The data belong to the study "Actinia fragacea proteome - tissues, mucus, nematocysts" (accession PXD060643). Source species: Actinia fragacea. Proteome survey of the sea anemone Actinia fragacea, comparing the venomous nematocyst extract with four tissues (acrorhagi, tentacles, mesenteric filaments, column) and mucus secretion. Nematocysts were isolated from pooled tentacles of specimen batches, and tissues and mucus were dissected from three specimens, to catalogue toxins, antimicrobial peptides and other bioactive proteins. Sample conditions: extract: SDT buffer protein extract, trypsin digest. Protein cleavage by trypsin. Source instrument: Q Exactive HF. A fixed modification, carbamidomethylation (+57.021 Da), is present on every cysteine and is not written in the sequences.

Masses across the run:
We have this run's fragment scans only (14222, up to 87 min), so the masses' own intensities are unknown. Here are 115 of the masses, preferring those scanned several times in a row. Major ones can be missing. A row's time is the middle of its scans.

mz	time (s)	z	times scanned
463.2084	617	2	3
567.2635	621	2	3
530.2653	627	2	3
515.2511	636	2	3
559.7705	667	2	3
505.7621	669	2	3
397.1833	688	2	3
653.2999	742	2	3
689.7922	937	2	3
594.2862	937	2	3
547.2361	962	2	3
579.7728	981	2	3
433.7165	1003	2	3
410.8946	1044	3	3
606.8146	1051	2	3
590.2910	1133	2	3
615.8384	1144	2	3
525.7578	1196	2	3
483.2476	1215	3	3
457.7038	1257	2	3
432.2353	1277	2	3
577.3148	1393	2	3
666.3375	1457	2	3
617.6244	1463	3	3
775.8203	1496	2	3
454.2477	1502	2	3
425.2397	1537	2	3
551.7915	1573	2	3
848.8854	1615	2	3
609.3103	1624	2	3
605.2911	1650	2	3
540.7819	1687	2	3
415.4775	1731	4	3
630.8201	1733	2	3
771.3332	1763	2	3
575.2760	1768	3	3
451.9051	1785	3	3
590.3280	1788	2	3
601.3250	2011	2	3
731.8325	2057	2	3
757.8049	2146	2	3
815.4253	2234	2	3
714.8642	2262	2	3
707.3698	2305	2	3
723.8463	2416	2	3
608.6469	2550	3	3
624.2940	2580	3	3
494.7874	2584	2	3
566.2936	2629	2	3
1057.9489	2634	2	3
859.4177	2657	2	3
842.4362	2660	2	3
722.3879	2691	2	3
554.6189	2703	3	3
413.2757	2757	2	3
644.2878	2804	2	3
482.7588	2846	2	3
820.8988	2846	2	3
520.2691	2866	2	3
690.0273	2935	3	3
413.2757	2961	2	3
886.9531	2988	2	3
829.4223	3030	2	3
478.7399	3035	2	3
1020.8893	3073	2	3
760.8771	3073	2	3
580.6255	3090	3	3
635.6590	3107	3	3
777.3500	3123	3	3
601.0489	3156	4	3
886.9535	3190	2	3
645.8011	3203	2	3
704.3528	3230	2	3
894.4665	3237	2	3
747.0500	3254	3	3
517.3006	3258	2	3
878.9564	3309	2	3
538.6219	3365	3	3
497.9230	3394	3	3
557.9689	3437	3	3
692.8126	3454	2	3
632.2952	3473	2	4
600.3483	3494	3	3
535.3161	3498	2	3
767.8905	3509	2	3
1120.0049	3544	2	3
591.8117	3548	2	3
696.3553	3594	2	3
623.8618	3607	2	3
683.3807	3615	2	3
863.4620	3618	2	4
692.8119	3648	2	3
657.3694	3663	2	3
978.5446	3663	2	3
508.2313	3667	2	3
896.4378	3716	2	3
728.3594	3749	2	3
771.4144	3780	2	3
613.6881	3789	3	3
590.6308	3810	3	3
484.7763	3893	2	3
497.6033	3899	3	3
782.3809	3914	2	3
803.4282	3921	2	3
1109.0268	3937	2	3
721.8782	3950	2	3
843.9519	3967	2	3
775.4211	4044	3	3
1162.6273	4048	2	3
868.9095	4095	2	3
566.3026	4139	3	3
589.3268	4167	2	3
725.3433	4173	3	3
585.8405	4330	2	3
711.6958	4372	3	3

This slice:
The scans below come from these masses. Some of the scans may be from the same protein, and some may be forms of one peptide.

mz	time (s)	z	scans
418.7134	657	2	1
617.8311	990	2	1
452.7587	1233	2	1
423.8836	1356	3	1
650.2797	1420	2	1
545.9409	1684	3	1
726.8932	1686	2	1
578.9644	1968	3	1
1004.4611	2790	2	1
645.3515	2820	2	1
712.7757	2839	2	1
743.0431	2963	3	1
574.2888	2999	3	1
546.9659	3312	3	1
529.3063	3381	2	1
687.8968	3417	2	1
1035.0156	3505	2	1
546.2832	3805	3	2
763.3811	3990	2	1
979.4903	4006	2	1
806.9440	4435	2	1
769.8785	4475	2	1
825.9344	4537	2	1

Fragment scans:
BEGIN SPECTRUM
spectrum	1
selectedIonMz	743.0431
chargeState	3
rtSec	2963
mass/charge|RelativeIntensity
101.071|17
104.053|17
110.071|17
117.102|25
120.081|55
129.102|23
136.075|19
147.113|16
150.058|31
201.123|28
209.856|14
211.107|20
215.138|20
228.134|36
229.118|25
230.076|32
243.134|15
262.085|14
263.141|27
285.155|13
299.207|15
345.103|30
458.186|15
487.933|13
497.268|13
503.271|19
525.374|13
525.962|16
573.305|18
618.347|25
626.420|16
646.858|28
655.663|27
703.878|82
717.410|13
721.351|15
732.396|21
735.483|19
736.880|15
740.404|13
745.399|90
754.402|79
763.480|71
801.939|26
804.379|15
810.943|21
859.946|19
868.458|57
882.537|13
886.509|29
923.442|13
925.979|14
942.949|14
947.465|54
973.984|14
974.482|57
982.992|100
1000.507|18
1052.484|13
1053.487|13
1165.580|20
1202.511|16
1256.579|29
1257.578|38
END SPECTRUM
Matched peaks: 120.08 (imm. F), 129.10 (y1-H2O), 147.11 (y1), 201.12 (y2-NH3), 804.38 (b8), 947.47 (y9), 1000.51 (b10-H2O), 1165.58 (b11)
Proposed peptide: RGTTETGTLTFIPSEDITSAK as its M+2 isotope
Conf.: tentative
From: NPC intracellular cholesterol transporter 2-like (LOC116305190, A0A6P8IYL3, Actinia tenebrosa), if the peptide is right

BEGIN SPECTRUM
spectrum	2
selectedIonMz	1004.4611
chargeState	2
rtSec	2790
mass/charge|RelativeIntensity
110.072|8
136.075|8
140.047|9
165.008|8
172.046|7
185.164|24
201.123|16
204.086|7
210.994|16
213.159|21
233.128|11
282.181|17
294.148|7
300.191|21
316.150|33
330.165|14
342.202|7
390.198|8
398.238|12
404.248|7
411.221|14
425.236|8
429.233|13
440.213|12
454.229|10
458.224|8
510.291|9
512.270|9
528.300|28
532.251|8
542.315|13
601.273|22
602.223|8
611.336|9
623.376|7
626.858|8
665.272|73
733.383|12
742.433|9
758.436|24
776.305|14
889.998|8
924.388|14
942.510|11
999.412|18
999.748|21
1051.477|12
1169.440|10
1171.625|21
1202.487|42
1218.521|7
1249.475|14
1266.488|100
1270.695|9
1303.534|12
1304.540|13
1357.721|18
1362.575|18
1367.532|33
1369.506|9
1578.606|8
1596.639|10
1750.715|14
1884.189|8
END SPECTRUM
Matched peaks: 185.16 (a2), 213.16 (b2), 282.18 (b3-H2O), 294.15 (y2), 300.19 (b3), 316.15 (int SLD), 330.17 (int DIT), 342.20 (int LDI), 429.23 (int SLDI), 510.29 (b5-H2O), 528.30 (b5), 601.27 (y5-CH4SO), 602.22 (int PCSEQ), 623.38 (b6-H2O), 665.27 (y5), 742.43 (b7), 776.31 (y6-NH3), 1169.44 (y9), 1202.49 (y10-CH4SO), 1266.49 (y10), 1303.53 (y11-CH4SO), 1304.54 (y11-CH4SO M+1), 1367.53 (y11), 1578.61 (y13-NH3)
Proposed peptide: LVSLDITPCSEQPCNM(+15.99)K
Conf.: firm
From: NPC intracellular cholesterol transporter 2-like (LOC116305190, A0A6P8IYL3, Actinia tenebrosa)

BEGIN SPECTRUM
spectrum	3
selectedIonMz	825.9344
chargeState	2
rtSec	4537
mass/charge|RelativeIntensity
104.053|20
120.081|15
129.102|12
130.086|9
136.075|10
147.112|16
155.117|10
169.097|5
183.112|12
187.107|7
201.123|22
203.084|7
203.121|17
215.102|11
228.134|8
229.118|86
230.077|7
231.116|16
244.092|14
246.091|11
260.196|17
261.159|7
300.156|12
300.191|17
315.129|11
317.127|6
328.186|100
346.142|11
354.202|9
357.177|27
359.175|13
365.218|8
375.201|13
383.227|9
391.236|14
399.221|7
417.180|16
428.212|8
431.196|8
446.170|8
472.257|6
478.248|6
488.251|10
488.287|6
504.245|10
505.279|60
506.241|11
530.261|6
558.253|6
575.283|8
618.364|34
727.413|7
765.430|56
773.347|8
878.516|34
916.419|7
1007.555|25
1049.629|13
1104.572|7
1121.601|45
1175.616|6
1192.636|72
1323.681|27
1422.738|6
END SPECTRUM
Matched peaks: 104.05 (imm. M), 120.08 (imm. F), 129.10 (y1-H2O), 130.09 (y1-NH3), 147.11 (y1), 187.11 (int DV-CO), 201.12 (a2), 203.08 (int MA), 203.12 (int VM-CO), 215.10 (int DV), 228.13 (int IN), 229.12 (b2), 231.12 (int VM), 244.09 (int NE), 246.09 (int NM), 260.20 (y2), 261.16 (int LF), 300.19 (a3), 315.13 (int ANE), 317.13 (int MAN), 328.19 (b3), 346.14 (int DVM), 357.18 (int NEL), 359.18 (int INM), 375.20 (int FIN), 391.24 (y3), 417.18 (int DVMA), 428.21 (int ANEL), 446.17 (int MANE), 472.26 (int INML), 488.25 (y4-NH3), 488.29 (int LFIN), 504.25 (int NELF), 505.28 (y4), 506.24 (int FINM), 530.26 (b5), 618.36 (y5), 765.43 (y6), 773.35 (b7), 878.52 (y7), 1007.56 (y8), 1104.57 (y9-NH3), 1121.60 (y9), 1175.62 (y10-NH3), 1192.64 (y10), 1323.68 (y11), 1422.74 (y12)
Proposed peptide: LDVMANELFINMLK
Conf.: firm
From: Fructose-1,6-bisphosphatase isozyme 2 (LOC116299279, A0A6P8I5E0, Actinia tenebrosa)

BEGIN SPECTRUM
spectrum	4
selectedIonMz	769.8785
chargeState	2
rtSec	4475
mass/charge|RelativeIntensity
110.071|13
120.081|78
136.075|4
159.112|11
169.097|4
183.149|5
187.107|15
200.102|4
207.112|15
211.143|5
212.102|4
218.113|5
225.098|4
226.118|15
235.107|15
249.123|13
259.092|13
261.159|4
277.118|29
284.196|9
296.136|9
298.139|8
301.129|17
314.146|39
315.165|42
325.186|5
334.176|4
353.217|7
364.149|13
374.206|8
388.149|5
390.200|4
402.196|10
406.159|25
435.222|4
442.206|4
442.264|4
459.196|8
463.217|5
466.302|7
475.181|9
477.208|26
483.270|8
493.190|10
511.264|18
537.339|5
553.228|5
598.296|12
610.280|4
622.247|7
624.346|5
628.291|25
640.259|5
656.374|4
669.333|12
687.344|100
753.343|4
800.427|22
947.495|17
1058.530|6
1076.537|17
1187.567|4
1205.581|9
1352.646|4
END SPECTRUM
Matched peaks: 110.07 (imm. H), 120.08 (imm. F), 136.08 (imm. Y), 159.11 (a2), 169.10 (b2-H2O), 183.15 (int LP-CO), 187.11 (b2), 207.11 (int SF-CO), 211.14 (int LP), 225.10 (int HS), 235.11 (int SF), 249.12 (int FE-CO), 259.09 (int EE), 261.16 (int FL), 277.12 (int FE), 296.14 (y3-H2O), 301.13 (int YH), 314.15 (y3), 334.18 (b3), 364.15 (int SFE), 374.21 (int PIY), 388.15 (int FEE-H2O), 390.20 (int EFL), 406.16 (int FEE), 435.22 (a4), 459.20 (y4-H2O), 463.22 (b4), 477.21 (y4), 493.19 (int SFEE), 511.26 (int PIYH), 553.23 (int FEEF), 598.30 (int PIYHS), 669.33 (y6-H2O), 687.34 (y6), 800.43 (y7), 947.50 (y8), 1058.53 (y9-H2O), 1076.54 (y9), 1187.57 (y10-H2O), 1205.58 (y10), 1352.65 (y11)
Proposed peptide: VSFEEFLPIYHSA
Conf.: firm
From: Myosin-2 essential light chain-like (LOC116297489, A0A6P8I212, Actinia tenebrosa)

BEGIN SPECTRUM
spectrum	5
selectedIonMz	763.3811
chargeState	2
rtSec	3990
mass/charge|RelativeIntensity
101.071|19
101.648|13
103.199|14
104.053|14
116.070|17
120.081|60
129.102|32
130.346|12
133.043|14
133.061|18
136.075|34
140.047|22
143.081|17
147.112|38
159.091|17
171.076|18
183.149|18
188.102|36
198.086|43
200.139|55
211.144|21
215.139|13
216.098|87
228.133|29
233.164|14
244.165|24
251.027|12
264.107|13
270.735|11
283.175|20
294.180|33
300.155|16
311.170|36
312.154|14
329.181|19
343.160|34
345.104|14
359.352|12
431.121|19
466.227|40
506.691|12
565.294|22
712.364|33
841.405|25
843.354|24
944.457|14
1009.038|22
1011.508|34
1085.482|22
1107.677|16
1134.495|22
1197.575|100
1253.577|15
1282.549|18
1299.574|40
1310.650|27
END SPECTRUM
Matched peaks: 120.08 (imm. F), 129.10 (y1-H2O), 147.11 (y1), 188.10 (a2), 198.09 (b2-H2O), 215.14 (int TI), 216.10 (b2), 294.18 (y2), 300.16 (int IGE), 311.17 (b3-H2O), 312.15 (b3-NH3), 329.18 (b3), 466.23 (y4), 565.29 (y5), 712.36 (y6), 841.41 (y7), 1011.51 (y9), 1197.58 (y11), 1310.65 (y12)
Proposed peptide: NTIGEGLEFVGDFK
Conf.: firm
From: beta-N-acetylhexosaminidase (LOC116300354, A0A6P8IC66, Actinia tenebrosa)

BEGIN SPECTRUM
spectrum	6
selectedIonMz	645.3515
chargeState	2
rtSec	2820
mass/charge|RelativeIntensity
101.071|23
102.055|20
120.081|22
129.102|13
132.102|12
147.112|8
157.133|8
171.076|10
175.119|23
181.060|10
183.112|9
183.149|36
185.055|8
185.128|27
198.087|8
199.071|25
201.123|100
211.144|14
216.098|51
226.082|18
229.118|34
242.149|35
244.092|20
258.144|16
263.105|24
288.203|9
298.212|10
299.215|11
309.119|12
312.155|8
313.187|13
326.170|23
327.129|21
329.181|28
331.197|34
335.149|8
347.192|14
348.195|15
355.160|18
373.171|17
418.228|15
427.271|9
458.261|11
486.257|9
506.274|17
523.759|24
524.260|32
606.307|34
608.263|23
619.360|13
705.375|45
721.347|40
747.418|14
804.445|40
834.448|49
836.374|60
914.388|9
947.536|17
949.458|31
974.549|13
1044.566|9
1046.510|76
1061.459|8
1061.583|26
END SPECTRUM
Matched peaks: 129.10 (y1-H2O), 147.11 (y1), 201.12 (a2), 229.12 (b2), 258.14 (int LSG), 313.19 (y3-H2O), 331.20 (y3), 355.16 (b4-H2O), 373.17 (b4), 418.23 (y4), 458.26 (a5), 486.26 (b5), 606.31 (y6), 705.38 (y7), 804.45 (y8), 974.55 (y10), 1061.58 (y11)
Proposed peptide: DLSGLVVSTSPSK
Conf.: firm
From: Uncharacterized protein LOC116293578 (LOC116293578, A0A6P8HWC7, Actinia tenebrosa)

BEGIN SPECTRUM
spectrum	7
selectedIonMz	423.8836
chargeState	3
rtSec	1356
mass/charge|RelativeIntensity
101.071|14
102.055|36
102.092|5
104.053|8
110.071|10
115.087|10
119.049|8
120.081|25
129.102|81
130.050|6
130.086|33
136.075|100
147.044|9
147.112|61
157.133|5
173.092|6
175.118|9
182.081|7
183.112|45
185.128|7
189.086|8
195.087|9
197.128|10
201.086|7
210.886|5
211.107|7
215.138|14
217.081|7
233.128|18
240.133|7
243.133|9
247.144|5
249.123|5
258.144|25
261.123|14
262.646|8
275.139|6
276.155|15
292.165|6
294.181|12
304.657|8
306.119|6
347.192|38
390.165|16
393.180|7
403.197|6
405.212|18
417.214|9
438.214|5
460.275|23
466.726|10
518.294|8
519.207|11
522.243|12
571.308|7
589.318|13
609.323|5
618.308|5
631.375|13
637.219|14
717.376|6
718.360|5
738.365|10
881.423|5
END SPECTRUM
Matched peaks: 102.06 (imm. E), 129.10 (y1-H2O), 130.09 (y1-NH3), 136.08 (imm. Y), 147.11 (y1), 258.14 (y2-H2O), 275.14 (b2-NH3), 276.16 (y2), 292.17 (b2), 347.19 (y3), 390.17 (int PYE), 460.28 (y4), 519.21 (int PYEE), 571.31 (y5-H2O), 589.32 (y5), 718.36 (y6), 881.42 (y7)
Proposed peptide: YKPYEELAEK
Conf.: firm
From: Hemicentin-2-like (LOC116286844, A0A6P8H9X0, Actinia tenebrosa)

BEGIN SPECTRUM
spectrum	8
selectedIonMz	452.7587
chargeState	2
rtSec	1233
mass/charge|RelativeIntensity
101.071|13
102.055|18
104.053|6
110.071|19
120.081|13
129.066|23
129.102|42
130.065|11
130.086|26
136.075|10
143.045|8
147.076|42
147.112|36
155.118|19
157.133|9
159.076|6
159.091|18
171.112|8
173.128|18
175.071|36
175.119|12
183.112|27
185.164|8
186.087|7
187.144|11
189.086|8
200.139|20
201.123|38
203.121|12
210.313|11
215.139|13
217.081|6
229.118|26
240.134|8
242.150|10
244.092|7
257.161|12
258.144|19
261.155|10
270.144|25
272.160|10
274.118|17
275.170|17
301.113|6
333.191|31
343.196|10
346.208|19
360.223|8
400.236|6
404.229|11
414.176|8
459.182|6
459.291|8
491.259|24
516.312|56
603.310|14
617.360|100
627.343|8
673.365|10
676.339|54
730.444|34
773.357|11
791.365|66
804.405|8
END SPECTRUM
Matched peaks: 101.07 (imm. Q), 129.10 (y1-H2O), 130.09 (y1-NH3), 147.08 (a2), 147.11 (y1), 175.07 (b2), 242.15 (int GLA), 257.16 (y2-H2O), 258.14 (y2-NH3), 270.14 (b3-H2O), 272.16 (int LTG), 275.17 (y2), 343.20 (int TGLA), 346.21 (y3), 400.24 (y8-H2O^2), 459.29 (y4), 516.31 (y5), 617.36 (y6), 730.44 (y7)
Proposed peptide: SSLTGLAQK
Conf.: firm
From: Hemicentin-2-like (LOC116286844, A0A6P8H9X0, Actinia tenebrosa)

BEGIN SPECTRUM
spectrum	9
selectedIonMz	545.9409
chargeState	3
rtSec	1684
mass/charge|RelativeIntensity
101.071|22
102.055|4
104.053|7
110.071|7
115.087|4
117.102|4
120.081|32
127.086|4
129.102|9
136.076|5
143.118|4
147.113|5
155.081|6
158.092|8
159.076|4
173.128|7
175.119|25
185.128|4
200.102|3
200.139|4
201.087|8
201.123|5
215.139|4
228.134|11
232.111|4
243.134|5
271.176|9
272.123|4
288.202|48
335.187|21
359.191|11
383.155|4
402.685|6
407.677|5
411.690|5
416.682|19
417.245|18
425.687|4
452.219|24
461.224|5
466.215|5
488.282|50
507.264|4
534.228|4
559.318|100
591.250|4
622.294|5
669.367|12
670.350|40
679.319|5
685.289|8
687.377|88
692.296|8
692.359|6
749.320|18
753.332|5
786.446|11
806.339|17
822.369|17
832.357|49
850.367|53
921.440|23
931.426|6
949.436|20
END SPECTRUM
Matched peaks: 101.07 (imm. Q), 102.06 (imm. E), 120.08 (imm. F), 158.09 (y1-NH3), 159.08 (int GT), 173.13 (int TV-CO), 175.12 (y1), 200.10 (int QA), 200.14 (int VQ-CO), 201.09 (int AE), 201.12 (int TV), 215.14 (int EL-CO), 228.13 (int VQ), 243.13 (int EL), 271.18 (y2-NH3), 272.12 (int AAE), 288.20 (y2), 335.19 (y6-H2O^2), 359.19 (int TGTV), 416.68 (b8-H2O^2), 417.25 (y3), 425.69 (b8^2), 466.22 (b9-H2O^2), 488.28 (y4), 534.23 (b4), 559.32 (y5), 591.25 (b5), 669.37 (y6-H2O), 670.35 (y6-NH3), 687.38 (y6), 692.30 (b6), 749.32 (b7), 786.45 (y7), 822.37 (a8), 832.36 (b8-H2O), 850.37 (b8), 921.44 (a9), 931.43 (b9-H2O), 949.44 (b9)
Proposed peptide: FDRDGTGTVQAAELR
Conf.: firm
From: Myosin-2 essential light chain-like (LOC116297489, A0A6P8I212, Actinia tenebrosa)

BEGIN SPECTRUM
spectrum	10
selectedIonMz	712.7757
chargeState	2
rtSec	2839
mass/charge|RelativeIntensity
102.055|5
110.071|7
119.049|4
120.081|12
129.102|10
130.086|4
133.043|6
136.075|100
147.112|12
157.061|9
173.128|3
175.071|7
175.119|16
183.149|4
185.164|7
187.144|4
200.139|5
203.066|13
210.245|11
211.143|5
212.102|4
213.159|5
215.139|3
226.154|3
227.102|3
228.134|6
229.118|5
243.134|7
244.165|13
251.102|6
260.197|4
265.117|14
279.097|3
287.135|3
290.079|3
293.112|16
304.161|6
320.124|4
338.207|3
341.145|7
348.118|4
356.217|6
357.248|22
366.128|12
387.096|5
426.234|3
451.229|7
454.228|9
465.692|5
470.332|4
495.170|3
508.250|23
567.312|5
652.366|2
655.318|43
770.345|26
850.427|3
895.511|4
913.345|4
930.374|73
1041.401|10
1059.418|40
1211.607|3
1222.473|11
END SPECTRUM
Matched peaks: 102.06 (imm. E), 120.08 (imm. F), 133.04 (imm. C(cam)), 136.08 (imm. Y), 175.07 (a2), 175.12 (y1), 203.07 (b2), 251.10 (int DY-CO), 265.12 (int YE-CO), 279.10 (int DY), 287.14 (y2-NH3), 290.08 (int EC), 293.11 (int YE), 304.16 (y2), 320.12 (int DFG), 348.12 (b3-H2O), 366.13 (b3), 451.23 (y3), 465.69 (y7^2), 495.17 (b4), 508.25 (y4), 655.32 (y5), 770.35 (y6), 913.35 (y7-NH3), 930.37 (y7), 1041.40 (y8-H2O), 1059.42 (y8), 1222.47 (y9)
Proposed peptide: SDYECDFGFER
Conf.: firm
From: Uncharacterized protein LOC116293578 (LOC116293578, A0A6P8HWC7, Actinia tenebrosa)

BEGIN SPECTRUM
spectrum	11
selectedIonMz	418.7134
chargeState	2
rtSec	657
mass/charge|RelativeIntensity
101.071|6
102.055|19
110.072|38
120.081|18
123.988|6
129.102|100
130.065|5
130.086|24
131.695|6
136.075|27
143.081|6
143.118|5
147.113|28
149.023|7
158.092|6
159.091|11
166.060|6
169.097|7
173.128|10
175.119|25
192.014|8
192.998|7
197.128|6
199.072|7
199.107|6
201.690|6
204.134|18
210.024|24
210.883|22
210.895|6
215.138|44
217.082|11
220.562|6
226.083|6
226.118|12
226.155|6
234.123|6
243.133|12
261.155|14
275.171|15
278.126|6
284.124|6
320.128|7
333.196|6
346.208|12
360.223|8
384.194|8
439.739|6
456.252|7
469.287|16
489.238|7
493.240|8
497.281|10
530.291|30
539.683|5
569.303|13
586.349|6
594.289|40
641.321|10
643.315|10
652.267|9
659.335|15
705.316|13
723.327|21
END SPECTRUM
Matched peaks: 102.06 (imm. E), 129.10 (y1-H2O), 130.09 (y1-NH3), 147.11 (y1), 204.13 (y2), 215.14 (a2), 243.13 (b2), 275.17 (y3), 320.13 (int TM(+15.99)A), 346.21 (y4), 493.24 (y5), 530.29 (y6-CH4SO), 594.29 (y6), 659.34 (y7-CH4SO), 705.32 (y7-H2O), 723.33 (y7)
Proposed peptide: LETM(+15.99)AAGK
Conf.: firm
From: Adenylyl cyclase-associated protein (LOC116292297, A0A6P8HGA7, Actinia tenebrosa)

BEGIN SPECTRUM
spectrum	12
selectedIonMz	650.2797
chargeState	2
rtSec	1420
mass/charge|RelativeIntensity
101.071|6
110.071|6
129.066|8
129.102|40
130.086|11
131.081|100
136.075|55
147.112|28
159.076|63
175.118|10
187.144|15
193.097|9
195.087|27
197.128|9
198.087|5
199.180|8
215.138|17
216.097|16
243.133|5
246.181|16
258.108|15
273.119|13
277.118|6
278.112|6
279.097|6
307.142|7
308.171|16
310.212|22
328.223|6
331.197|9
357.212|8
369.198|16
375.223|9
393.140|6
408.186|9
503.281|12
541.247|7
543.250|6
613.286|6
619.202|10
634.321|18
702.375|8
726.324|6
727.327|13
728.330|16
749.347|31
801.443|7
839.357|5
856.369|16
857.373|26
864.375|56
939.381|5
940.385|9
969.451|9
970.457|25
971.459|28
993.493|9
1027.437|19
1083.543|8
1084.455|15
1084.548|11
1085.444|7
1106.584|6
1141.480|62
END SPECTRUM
Matched peaks: none made
Proposed peptide: not identified

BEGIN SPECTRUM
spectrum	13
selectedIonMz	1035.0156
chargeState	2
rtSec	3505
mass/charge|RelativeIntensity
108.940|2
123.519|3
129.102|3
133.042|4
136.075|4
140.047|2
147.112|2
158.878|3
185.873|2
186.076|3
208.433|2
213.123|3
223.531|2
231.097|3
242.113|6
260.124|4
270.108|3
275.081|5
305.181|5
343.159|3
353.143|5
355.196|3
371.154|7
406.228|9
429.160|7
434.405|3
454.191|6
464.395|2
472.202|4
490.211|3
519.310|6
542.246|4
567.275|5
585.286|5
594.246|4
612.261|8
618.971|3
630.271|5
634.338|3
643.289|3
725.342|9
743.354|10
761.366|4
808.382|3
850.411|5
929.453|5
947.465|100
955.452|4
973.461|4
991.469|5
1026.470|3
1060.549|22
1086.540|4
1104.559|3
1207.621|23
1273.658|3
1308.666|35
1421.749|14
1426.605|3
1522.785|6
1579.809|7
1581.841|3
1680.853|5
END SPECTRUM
Matched peaks: 129.10 (y1-H2O), 147.11 (y1), 231.10 (int TE), 242.11 (b3-H2O), 260.12 (b3), 305.18 (y3), 371.15 (b4-H2O), 406.23 (y4), 429.16 (int PSED), 472.20 (b5-H2O), 490.21 (b5), 519.31 (y5), 542.25 (int PSEDI), 630.27 (b7-H2O), 634.34 (y6), 643.29 (int PSEDIT), 743.35 (b8-H2O), 761.37 (b8), 850.41 (y8), 929.45 (y9-H2O), 947.47 (y9), 991.47 (b10-H2O), 1060.55 (y10), 1104.56 (b11-H2O), 1207.62 (y11), 1308.67 (y12), 1421.75 (y13), 1522.79 (y14), 1579.81 (y15), 1680.85 (y16)
Proposed peptide: GTTETGTLTFIPSEDITSAK
Conf.: firm
From: NPC intracellular cholesterol transporter 2-like (LOC116305190, A0A6P8IYL3, Actinia tenebrosa)

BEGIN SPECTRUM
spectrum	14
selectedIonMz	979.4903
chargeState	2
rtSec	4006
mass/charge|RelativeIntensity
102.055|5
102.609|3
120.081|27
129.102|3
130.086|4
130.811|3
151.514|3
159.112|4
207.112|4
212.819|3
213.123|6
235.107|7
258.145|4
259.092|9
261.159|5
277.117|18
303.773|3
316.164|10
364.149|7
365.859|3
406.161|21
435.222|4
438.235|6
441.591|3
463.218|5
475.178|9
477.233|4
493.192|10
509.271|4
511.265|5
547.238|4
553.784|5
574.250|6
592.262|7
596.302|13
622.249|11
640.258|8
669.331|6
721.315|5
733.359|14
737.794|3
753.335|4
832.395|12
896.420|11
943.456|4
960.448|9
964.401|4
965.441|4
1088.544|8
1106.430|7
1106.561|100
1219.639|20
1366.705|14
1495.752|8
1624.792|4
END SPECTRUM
Relative to scan 4, the neutral mass is about 419.22 Da heavier. Recurring here: scan 4's b4. Shifted by that mass: scan 4's y3 to 733.36 (y6 here), y4 to 896.42 (y7 here), y6 to 1106.56 (y9 here), y7 to 1219.64 (y10 here), y8 to 1366.71 (y11 here).
Matched peaks: 102.06 (imm. E), 120.08 (imm. F), 129.10 (y1-H2O), 130.09 (y1-NH3), 159.11 (a2), 207.11 (int SF-CO), 235.11 (int SF), 258.15 (y2-NH3), 259.09 (int EE), 261.16 (int FL), 277.12 (int FE), 316.16 (b3-H2O), 364.15 (int SFE), 406.16 (int FEE), 435.22 (a4), 438.24 (y3), 463.22 (b4), 493.19 (int SFEE), 509.27 (y4), 511.27 (int PIYH), 553.78 (y9^2), 574.25 (b5-H2O), 592.26 (b5), 596.30 (y5), 669.33 (int PIYHSA), 721.32 (b6-H2O), 733.36 (y6), 896.42 (y7), 1088.54 (y9-H2O), 1106.56 (y9), 1219.64 (y10), 1366.71 (y11), 1495.75 (y12), 1624.79 (y13)
Proposed peptide: VSFEEFLPIYHSAYQK
Conf.: firm
From: Myosin-2 essential light chain-like (LOC116297489, A0A6P8I212, Actinia tenebrosa)

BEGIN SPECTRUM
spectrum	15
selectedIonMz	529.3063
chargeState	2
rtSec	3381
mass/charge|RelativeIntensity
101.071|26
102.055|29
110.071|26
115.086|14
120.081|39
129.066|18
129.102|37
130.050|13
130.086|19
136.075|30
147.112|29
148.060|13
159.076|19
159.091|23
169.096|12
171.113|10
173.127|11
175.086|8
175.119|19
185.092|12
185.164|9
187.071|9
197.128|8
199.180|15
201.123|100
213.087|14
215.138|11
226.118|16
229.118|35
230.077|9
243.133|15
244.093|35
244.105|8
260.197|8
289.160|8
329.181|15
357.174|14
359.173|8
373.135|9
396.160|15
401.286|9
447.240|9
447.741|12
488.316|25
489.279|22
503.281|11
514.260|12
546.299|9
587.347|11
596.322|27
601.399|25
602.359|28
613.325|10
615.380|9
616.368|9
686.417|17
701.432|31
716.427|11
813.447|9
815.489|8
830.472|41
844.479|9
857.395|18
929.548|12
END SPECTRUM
Matched peaks: 101.07 (a2), 129.07 (b2), 129.10 (y1-H2O), 130.09 (y1-NH3), 147.11 (y1), 159.09 (imm. W), 244.09 (b3), 329.18 (a4), 357.17 (b4), 489.28 (y4), 602.36 (y5), 701.43 (y6), 929.55 (y8)
Proposed peptide: GADIVIGWVK
Conf.: firm
From: DBH-like monooxygenase protein 1 isoform X1 (LOC116291195, A0A6P8HCN2, Actinia tenebrosa)

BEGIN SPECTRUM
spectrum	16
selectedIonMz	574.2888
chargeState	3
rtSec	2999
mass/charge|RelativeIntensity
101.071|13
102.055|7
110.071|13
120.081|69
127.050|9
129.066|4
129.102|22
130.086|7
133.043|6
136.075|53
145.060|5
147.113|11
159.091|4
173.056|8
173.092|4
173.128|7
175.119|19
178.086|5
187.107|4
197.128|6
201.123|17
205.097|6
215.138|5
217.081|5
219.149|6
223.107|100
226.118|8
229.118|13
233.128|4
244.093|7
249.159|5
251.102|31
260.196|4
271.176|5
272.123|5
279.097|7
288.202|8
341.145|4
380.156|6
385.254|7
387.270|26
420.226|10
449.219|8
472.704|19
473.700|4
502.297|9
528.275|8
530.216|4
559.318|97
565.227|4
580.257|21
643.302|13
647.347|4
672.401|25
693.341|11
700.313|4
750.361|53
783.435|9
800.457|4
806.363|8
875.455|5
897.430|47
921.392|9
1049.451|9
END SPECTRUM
Matched peaks: 101.07 (imm. Q), 136.08 (imm. Y), 145.06 (a2), 173.06 (b2), 175.12 (y1), 271.18 (y2-NH3), 272.12 (int GDV), 288.20 (y2), 387.27 (y3), 502.30 (y4), 528.28 (b5), 559.32 (y5), 643.30 (b6), 672.40 (y6), 783.44 (y7-NH3), 800.46 (y7), 806.36 (b7), 921.39 (b8), 1049.45 (b9)
Proposed peptide: GDNKIDYDQIGDVLR
Conf.: firm
From: Myosin-2 essential light chain-like (LOC116297489, A0A6P8I212, Actinia tenebrosa)

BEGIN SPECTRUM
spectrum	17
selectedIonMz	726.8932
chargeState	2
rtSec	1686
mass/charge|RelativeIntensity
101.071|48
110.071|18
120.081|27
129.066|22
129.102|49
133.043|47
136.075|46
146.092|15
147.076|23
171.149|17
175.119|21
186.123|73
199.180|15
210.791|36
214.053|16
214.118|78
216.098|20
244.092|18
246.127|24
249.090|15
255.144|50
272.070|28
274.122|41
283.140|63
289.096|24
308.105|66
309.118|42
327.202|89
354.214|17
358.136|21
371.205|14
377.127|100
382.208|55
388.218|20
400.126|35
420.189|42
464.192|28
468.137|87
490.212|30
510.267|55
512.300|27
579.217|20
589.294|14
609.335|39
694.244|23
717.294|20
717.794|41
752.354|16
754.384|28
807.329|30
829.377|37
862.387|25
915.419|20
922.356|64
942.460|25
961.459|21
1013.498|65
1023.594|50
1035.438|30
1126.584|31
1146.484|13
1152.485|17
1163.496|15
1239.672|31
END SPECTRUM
Matched peaks: 101.07 (imm. Q), 110.07 (imm. H), 129.10 (y1-H2O), 186.12 (a2), 214.12 (b2), 327.20 (b3), 371.21 (y3), 829.38 (y7), 942.46 (y8), 1013.50 (y9), 1126.58 (y10), 1239.67 (y11)
Proposed peptide: NVLIAINESQHSK
Conf.: firm
From: Uncharacterized protein LOC116298953 (LOC116298953, A0A6P8IDD3, Actinia tenebrosa)

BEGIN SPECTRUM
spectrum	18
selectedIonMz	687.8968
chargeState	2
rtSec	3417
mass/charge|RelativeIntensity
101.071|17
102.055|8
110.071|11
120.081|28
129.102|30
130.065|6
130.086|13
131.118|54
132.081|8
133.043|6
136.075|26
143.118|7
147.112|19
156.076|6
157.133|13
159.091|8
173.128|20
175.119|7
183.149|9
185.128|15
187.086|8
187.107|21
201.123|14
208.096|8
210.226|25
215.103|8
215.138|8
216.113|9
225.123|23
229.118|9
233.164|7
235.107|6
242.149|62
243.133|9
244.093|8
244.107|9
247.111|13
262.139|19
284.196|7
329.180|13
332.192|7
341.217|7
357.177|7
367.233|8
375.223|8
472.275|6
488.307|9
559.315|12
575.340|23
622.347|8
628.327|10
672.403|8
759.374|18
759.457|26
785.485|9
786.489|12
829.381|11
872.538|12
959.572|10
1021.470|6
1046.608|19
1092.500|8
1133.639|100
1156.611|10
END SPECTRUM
Matched peaks: 101.07 (imm. Q), 129.10 (y1-H2O), 130.09 (y1-NH3), 147.11 (y1), 225.12 (b2-NH3), 242.15 (b2), 262.14 (y2), 329.18 (b3), 375.22 (y3), 488.31 (y4), 575.34 (y5), 622.35 (y12-H2O^2), 759.46 (y7), 872.54 (y8), 959.57 (y9), 1046.61 (y10), 1133.64 (y11)
Proposed peptide: LQSSSLALSLIDK
Conf.: firm
From: Hemicentin-2-like (LOC116286844, A0A6P8H9X0, Actinia tenebrosa)

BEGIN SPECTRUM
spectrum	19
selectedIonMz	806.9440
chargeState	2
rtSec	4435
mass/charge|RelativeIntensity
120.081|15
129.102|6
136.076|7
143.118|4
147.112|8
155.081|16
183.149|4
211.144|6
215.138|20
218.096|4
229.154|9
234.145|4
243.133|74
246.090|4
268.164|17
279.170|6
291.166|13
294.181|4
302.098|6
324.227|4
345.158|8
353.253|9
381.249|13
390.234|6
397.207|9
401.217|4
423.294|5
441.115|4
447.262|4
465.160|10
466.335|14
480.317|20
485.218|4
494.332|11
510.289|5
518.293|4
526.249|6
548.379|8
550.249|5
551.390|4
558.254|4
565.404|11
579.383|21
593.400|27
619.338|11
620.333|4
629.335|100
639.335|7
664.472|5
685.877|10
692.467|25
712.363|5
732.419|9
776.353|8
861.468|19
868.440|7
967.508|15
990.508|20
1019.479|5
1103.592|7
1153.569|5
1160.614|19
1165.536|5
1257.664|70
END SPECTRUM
Matched peaks: 129.10 (y1-H2O), 147.11 (y1), 155.08 (int PG), 183.15 (int IP-CO), 211.14 (int IP), 215.14 (a2), 234.15 (y2), 243.13 (b2), 268.16 (int IPG), 291.17 (y3), 381.25 (int IPGL), 390.23 (y4), 397.21 (int EIPG), 510.29 (b5), 518.29 (y5), 526.25 (int PGLEE), 619.34 (y6), 620.33 (y12-H2O^2), 629.34 (y12^2), 639.34 (int PGLEEL), 685.88 (y13^2), 732.42 (y7), 861.47 (y8), 990.51 (y9), 1103.59 (y10), 1160.61 (y11), 1257.66 (y12)
Proposed peptide: LEIPGLEELTQVGSK
Conf.: firm
From: beta-N-acetylhexosaminidase (LOC116300354, A0A6P8IC66, Actinia tenebrosa)

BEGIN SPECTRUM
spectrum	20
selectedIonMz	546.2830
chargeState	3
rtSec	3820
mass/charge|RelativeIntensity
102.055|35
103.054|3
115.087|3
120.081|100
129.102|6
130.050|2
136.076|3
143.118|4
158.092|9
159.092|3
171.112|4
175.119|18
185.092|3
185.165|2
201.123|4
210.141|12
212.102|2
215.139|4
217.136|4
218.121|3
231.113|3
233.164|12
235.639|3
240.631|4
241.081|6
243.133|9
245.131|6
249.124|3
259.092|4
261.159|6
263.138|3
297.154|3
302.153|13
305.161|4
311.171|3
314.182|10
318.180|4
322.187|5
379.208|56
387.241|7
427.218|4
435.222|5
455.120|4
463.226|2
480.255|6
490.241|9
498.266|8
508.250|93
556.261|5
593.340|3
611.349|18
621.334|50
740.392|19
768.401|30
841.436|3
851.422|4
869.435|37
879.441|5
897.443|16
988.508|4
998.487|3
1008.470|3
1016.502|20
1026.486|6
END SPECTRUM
Matched peaks: 102.06 (imm. E), 120.08 (imm. F), 158.09 (y1-NH3), 175.12 (y1), 185.09 (int PS), 201.12 (int SL), 212.10 (int NP), 215.14 (int LE-CO), 233.16 (int FI-CO), 240.63 (b5-H2O^2), 241.08 (int EE-H2O), 243.13 (int LE), 259.09 (int EE), 261.16 (int FI), 297.15 (b3-NH3), 305.16 (y2-NH3), 311.17 (y5^2), 314.18 (b3), 322.19 (y2), 379.21 (y3), 427.22 (int PSLE), 435.22 (b8^2), 480.26 (b5-H2O), 490.24 (y4-H2O), 498.27 (b5), 508.25 (y4), 556.26 (int PSLEE), 593.34 (b6-H2O), 611.35 (b6), 621.33 (y5), 740.39 (b7), 768.40 (y6), 841.44 (a8), 851.42 (b8-H2O), 869.44 (b8), 879.44 (y7-H2O), 897.44 (y7), 988.51 (a9), 998.49 (b9-H2O), 1008.47 (y8-H2O), 1016.50 (b9), 1026.49 (y8)
Proposed peptide: KANPSLEEFIEGFR
Conf.: firm
From: Myosin-2 essential light chain-like (LOC116297489, A0A6P8I212, Actinia tenebrosa)

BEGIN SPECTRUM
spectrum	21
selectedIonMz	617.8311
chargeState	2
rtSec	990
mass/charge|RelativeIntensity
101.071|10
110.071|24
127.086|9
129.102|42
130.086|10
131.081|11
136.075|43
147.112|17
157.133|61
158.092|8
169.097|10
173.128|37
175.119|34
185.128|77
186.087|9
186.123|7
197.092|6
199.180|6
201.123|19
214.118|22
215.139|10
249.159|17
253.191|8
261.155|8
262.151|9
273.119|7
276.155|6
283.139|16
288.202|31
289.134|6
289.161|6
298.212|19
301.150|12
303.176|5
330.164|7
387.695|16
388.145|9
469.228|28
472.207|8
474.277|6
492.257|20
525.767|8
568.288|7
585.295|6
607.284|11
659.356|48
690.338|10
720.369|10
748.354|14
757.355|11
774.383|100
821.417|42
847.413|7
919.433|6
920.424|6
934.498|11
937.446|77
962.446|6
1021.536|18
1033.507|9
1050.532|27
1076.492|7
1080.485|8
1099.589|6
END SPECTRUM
Matched peaks: 129.10 (y1-H2O), 130.09 (y1-NH3), 147.11 (y1), 186.12 (a2), 197.09 (b2-NH3), 214.12 (b2), 283.14 (b3-H2O), 301.15 (b3), 492.26 (y4), 568.29 (y10^2), 607.28 (y5), 720.37 (y6), 821.42 (y7), 934.50 (y8), 1021.54 (y9)
Proposed peptide: VNSITLDGCKK
Conf.: good
From: Adenylyl cyclase-associated protein (LOC116292297, A0A6P8HGA7, Actinia tenebrosa)

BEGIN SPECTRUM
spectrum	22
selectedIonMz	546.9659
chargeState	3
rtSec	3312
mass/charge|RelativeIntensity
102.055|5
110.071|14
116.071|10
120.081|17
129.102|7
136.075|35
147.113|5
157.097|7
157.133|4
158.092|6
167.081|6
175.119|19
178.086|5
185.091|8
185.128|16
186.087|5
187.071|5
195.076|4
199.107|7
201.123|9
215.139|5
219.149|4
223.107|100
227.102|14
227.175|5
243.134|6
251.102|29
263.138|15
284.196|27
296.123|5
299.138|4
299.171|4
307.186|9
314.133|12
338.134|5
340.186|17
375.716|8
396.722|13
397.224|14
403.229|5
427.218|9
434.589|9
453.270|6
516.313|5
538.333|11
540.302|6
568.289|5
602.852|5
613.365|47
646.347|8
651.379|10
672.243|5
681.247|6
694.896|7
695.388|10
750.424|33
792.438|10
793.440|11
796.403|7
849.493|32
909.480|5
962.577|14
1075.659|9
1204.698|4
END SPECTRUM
Matched peaks: 102.06 (imm. E), 110.07 (imm. H), 136.08 (imm. Y), 157.10 (int SP-CO), 158.09 (y1-NH3), 167.08 (int SP-H2O), 175.12 (y1), 185.09 (int SP), 199.11 (int PE-CO), 215.14 (int EL-CO), 223.11 (a2), 227.10 (int PE), 227.18 (int LI), 243.13 (int EL), 251.10 (b2), 296.12 (int SPE-H2O), 307.19 (y5^2), 314.13 (int SPE), 338.13 (b3), 340.19 (int PEL), 375.72 (y6^2), 403.23 (y3), 427.22 (int SPEL), 434.59 (y11^3), 453.27 (int PELI), 516.31 (y4), 538.33 (y9^2), 602.85 (y10^2), 613.37 (y5), 651.38 (y11^2), 694.90 (y12^2), 750.42 (y6), 849.49 (y7), 962.58 (y8), 1075.66 (y9), 1204.70 (y10)
Proposed peptide: SYSPELIVHPLLDR
Conf.: firm
From: ATP-dependent (S)-NAD(P)H-hydrate dehydratase (LOC116304332, A0A6P8ISN3, Actinia tenebrosa)

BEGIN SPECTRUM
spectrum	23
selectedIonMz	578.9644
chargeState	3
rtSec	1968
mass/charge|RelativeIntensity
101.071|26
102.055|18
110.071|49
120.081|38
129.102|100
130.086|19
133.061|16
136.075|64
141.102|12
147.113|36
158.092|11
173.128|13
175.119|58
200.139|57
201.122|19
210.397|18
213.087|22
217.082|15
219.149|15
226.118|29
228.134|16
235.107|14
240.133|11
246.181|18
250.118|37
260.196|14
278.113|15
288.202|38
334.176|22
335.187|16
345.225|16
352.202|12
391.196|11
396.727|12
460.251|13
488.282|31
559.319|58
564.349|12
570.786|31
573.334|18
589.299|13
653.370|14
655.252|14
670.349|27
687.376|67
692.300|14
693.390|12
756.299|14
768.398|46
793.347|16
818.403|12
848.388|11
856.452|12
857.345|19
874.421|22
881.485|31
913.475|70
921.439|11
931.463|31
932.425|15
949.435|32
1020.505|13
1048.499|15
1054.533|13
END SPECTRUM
Relative to scan 9, the neutral mass is about 99.07 Da heavier. The peaks in common include scan 9's y1, y2, y4, y5 and y6. Moved by the same mass: that scan's b7 to 848.39 (b8 here), b8 to 949.44 (b9 here), b9 to 1048.50 (b10 here).
Matched peaks: 101.07 (imm. Q), 102.06 (imm. E), 120.08 (imm. F), 158.09 (y1-NH3), 175.12 (y1), 219.15 (a2), 288.20 (y2), 334.18 (a3), 335.19 (y6-H2O^2), 488.28 (y4), 559.32 (y5), 670.35 (y6-NH3), 687.38 (y6), 818.40 (y15^2), 848.39 (b8), 921.44 (a9), 949.44 (b9), 1020.51 (a10), 1048.50 (b10)
Proposed peptide: VFDRDGTGTVQAAELR
Conf.: firm
From: Myosin-2 essential light chain-like (LOC116297489, A0A6P8I212, Actinia tenebrosa)

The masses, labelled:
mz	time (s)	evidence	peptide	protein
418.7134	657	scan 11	LETM(+15.99)AAGK	Adenylyl cyclase-associated protein (A0A6P8HGA7)
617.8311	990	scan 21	VNSITLDGCKK	Adenylyl cyclase-associated protein (A0A6P8HGA7)
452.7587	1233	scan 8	SSLTGLAQK	Hemicentin-2-like (A0A6P8H9X0)
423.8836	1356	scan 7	YKPYEELAEK	Hemicentin-2-like (A0A6P8H9X0)
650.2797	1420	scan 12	not assigned	-
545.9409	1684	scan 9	FDRDGTGTVQAAELR	Myosin-2 essential light chain-like (A0A6P8I212)
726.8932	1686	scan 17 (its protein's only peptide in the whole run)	NVLIAINESQHSK	Uncharacterized protein LOC116298953 (A0A6P8IDD3) (rests on one peptide)
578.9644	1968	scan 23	VFDRDGTGTVQAAELR	Myosin-2 essential light chain-like (A0A6P8I212)
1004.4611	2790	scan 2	LVSLDITPCSEQPCNM(+15.99)K	NPC intracellular cholesterol transporter 2-like (A0A6P8IYL3)
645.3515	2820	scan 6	DLSGLVVSTSPSK	Uncharacterized protein LOC116293578 (A0A6P8HWC7)
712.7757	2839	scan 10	SDYECDFGFER	Uncharacterized protein LOC116293578 (A0A6P8HWC7)
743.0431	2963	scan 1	RGTTETGTLTFIPSEDITSAK as its M+2 isotope (uncertain)	NPC intracellular cholesterol transporter 2-like (A0A6P8IYL3), if the peptide is right
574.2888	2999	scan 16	GDNKIDYDQIGDVLR	Myosin-2 essential light chain-like (A0A6P8I212)
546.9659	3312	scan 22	SYSPELIVHPLLDR	ATP-dependent (S)-NAD(P)H-hydrate dehydratase (A0A6P8ISN3)
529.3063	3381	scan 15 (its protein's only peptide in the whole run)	GADIVIGWVK	DBH-like monooxygenase protein 1 isoform X1 (A0A6P8HCN2) (rests on one peptide)
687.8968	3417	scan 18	LQSSSLALSLIDK	Hemicentin-2-like (A0A6P8H9X0)
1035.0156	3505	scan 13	GTTETGTLTFIPSEDITSAK	NPC intracellular cholesterol transporter 2-like (A0A6P8IYL3)
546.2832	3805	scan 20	KANPSLEEFIEGFR	Myosin-2 essential light chain-like (A0A6P8I212)
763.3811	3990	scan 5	NTIGEGLEFVGDFK	beta-N-acetylhexosaminidase (A0A6P8IC66)
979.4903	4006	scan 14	VSFEEFLPIYHSAYQK	Myosin-2 essential light chain-like (A0A6P8I212)
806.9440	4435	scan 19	LEIPGLEELTQVGSK	beta-N-acetylhexosaminidase (A0A6P8IC66)
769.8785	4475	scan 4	VSFEEFLPIYHSA	Myosin-2 essential light chain-like (A0A6P8I212)
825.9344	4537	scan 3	LDVMANELFINMLK	Fructose-1,6-bisphosphatase isozyme 2 (A0A6P8I5E0)

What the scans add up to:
- Scans 2 and 13: 2 peptides of NPC intracellular cholesterol transporter 2-like (LOC116305190, A0A6P8IYL3, Actinia tenebrosa). These scans cover residues 38-54 and 56-75 of its 152 residues. Scan 1 may belong here too.
- Scans 4, 9, 14, 16, 20 and 23: 6 peptides of Myosin-2 essential light chain-like (LOC116297489, A0A6P8I212, Actinia tenebrosa). These scans cover residues 23-37 and 60-105 of its 146 residues.
- Scans 5 and 19: 2 peptides of beta-N-acetylhexosaminidase (LOC116300354, A0A6P8IC66, Actinia tenebrosa). These scans cover residues 161-174 and 386-400 of its 892 residues.
- Scans 6 and 10: 2 peptides of Uncharacterized protein LOC116293578 (LOC116293578, A0A6P8HWC7, Actinia tenebrosa). These scans cover residues 657-667 and 730-742 of its 1623 residues.
- Scans 7, 8 and 18: 3 peptides of Hemicentin-2-like (LOC116286844, A0A6P8H9X0, Actinia tenebrosa). These scans cover residues 242-251, 266-274 and 428-440 of its 601 residues.
- Scans 11 and 21: 2 peptides of Adenylyl cyclase-associated protein (LOC116292297, A0A6P8HGA7, Actinia tenebrosa). These scans cover residues 19-26 and 354-364 of its 461 residues.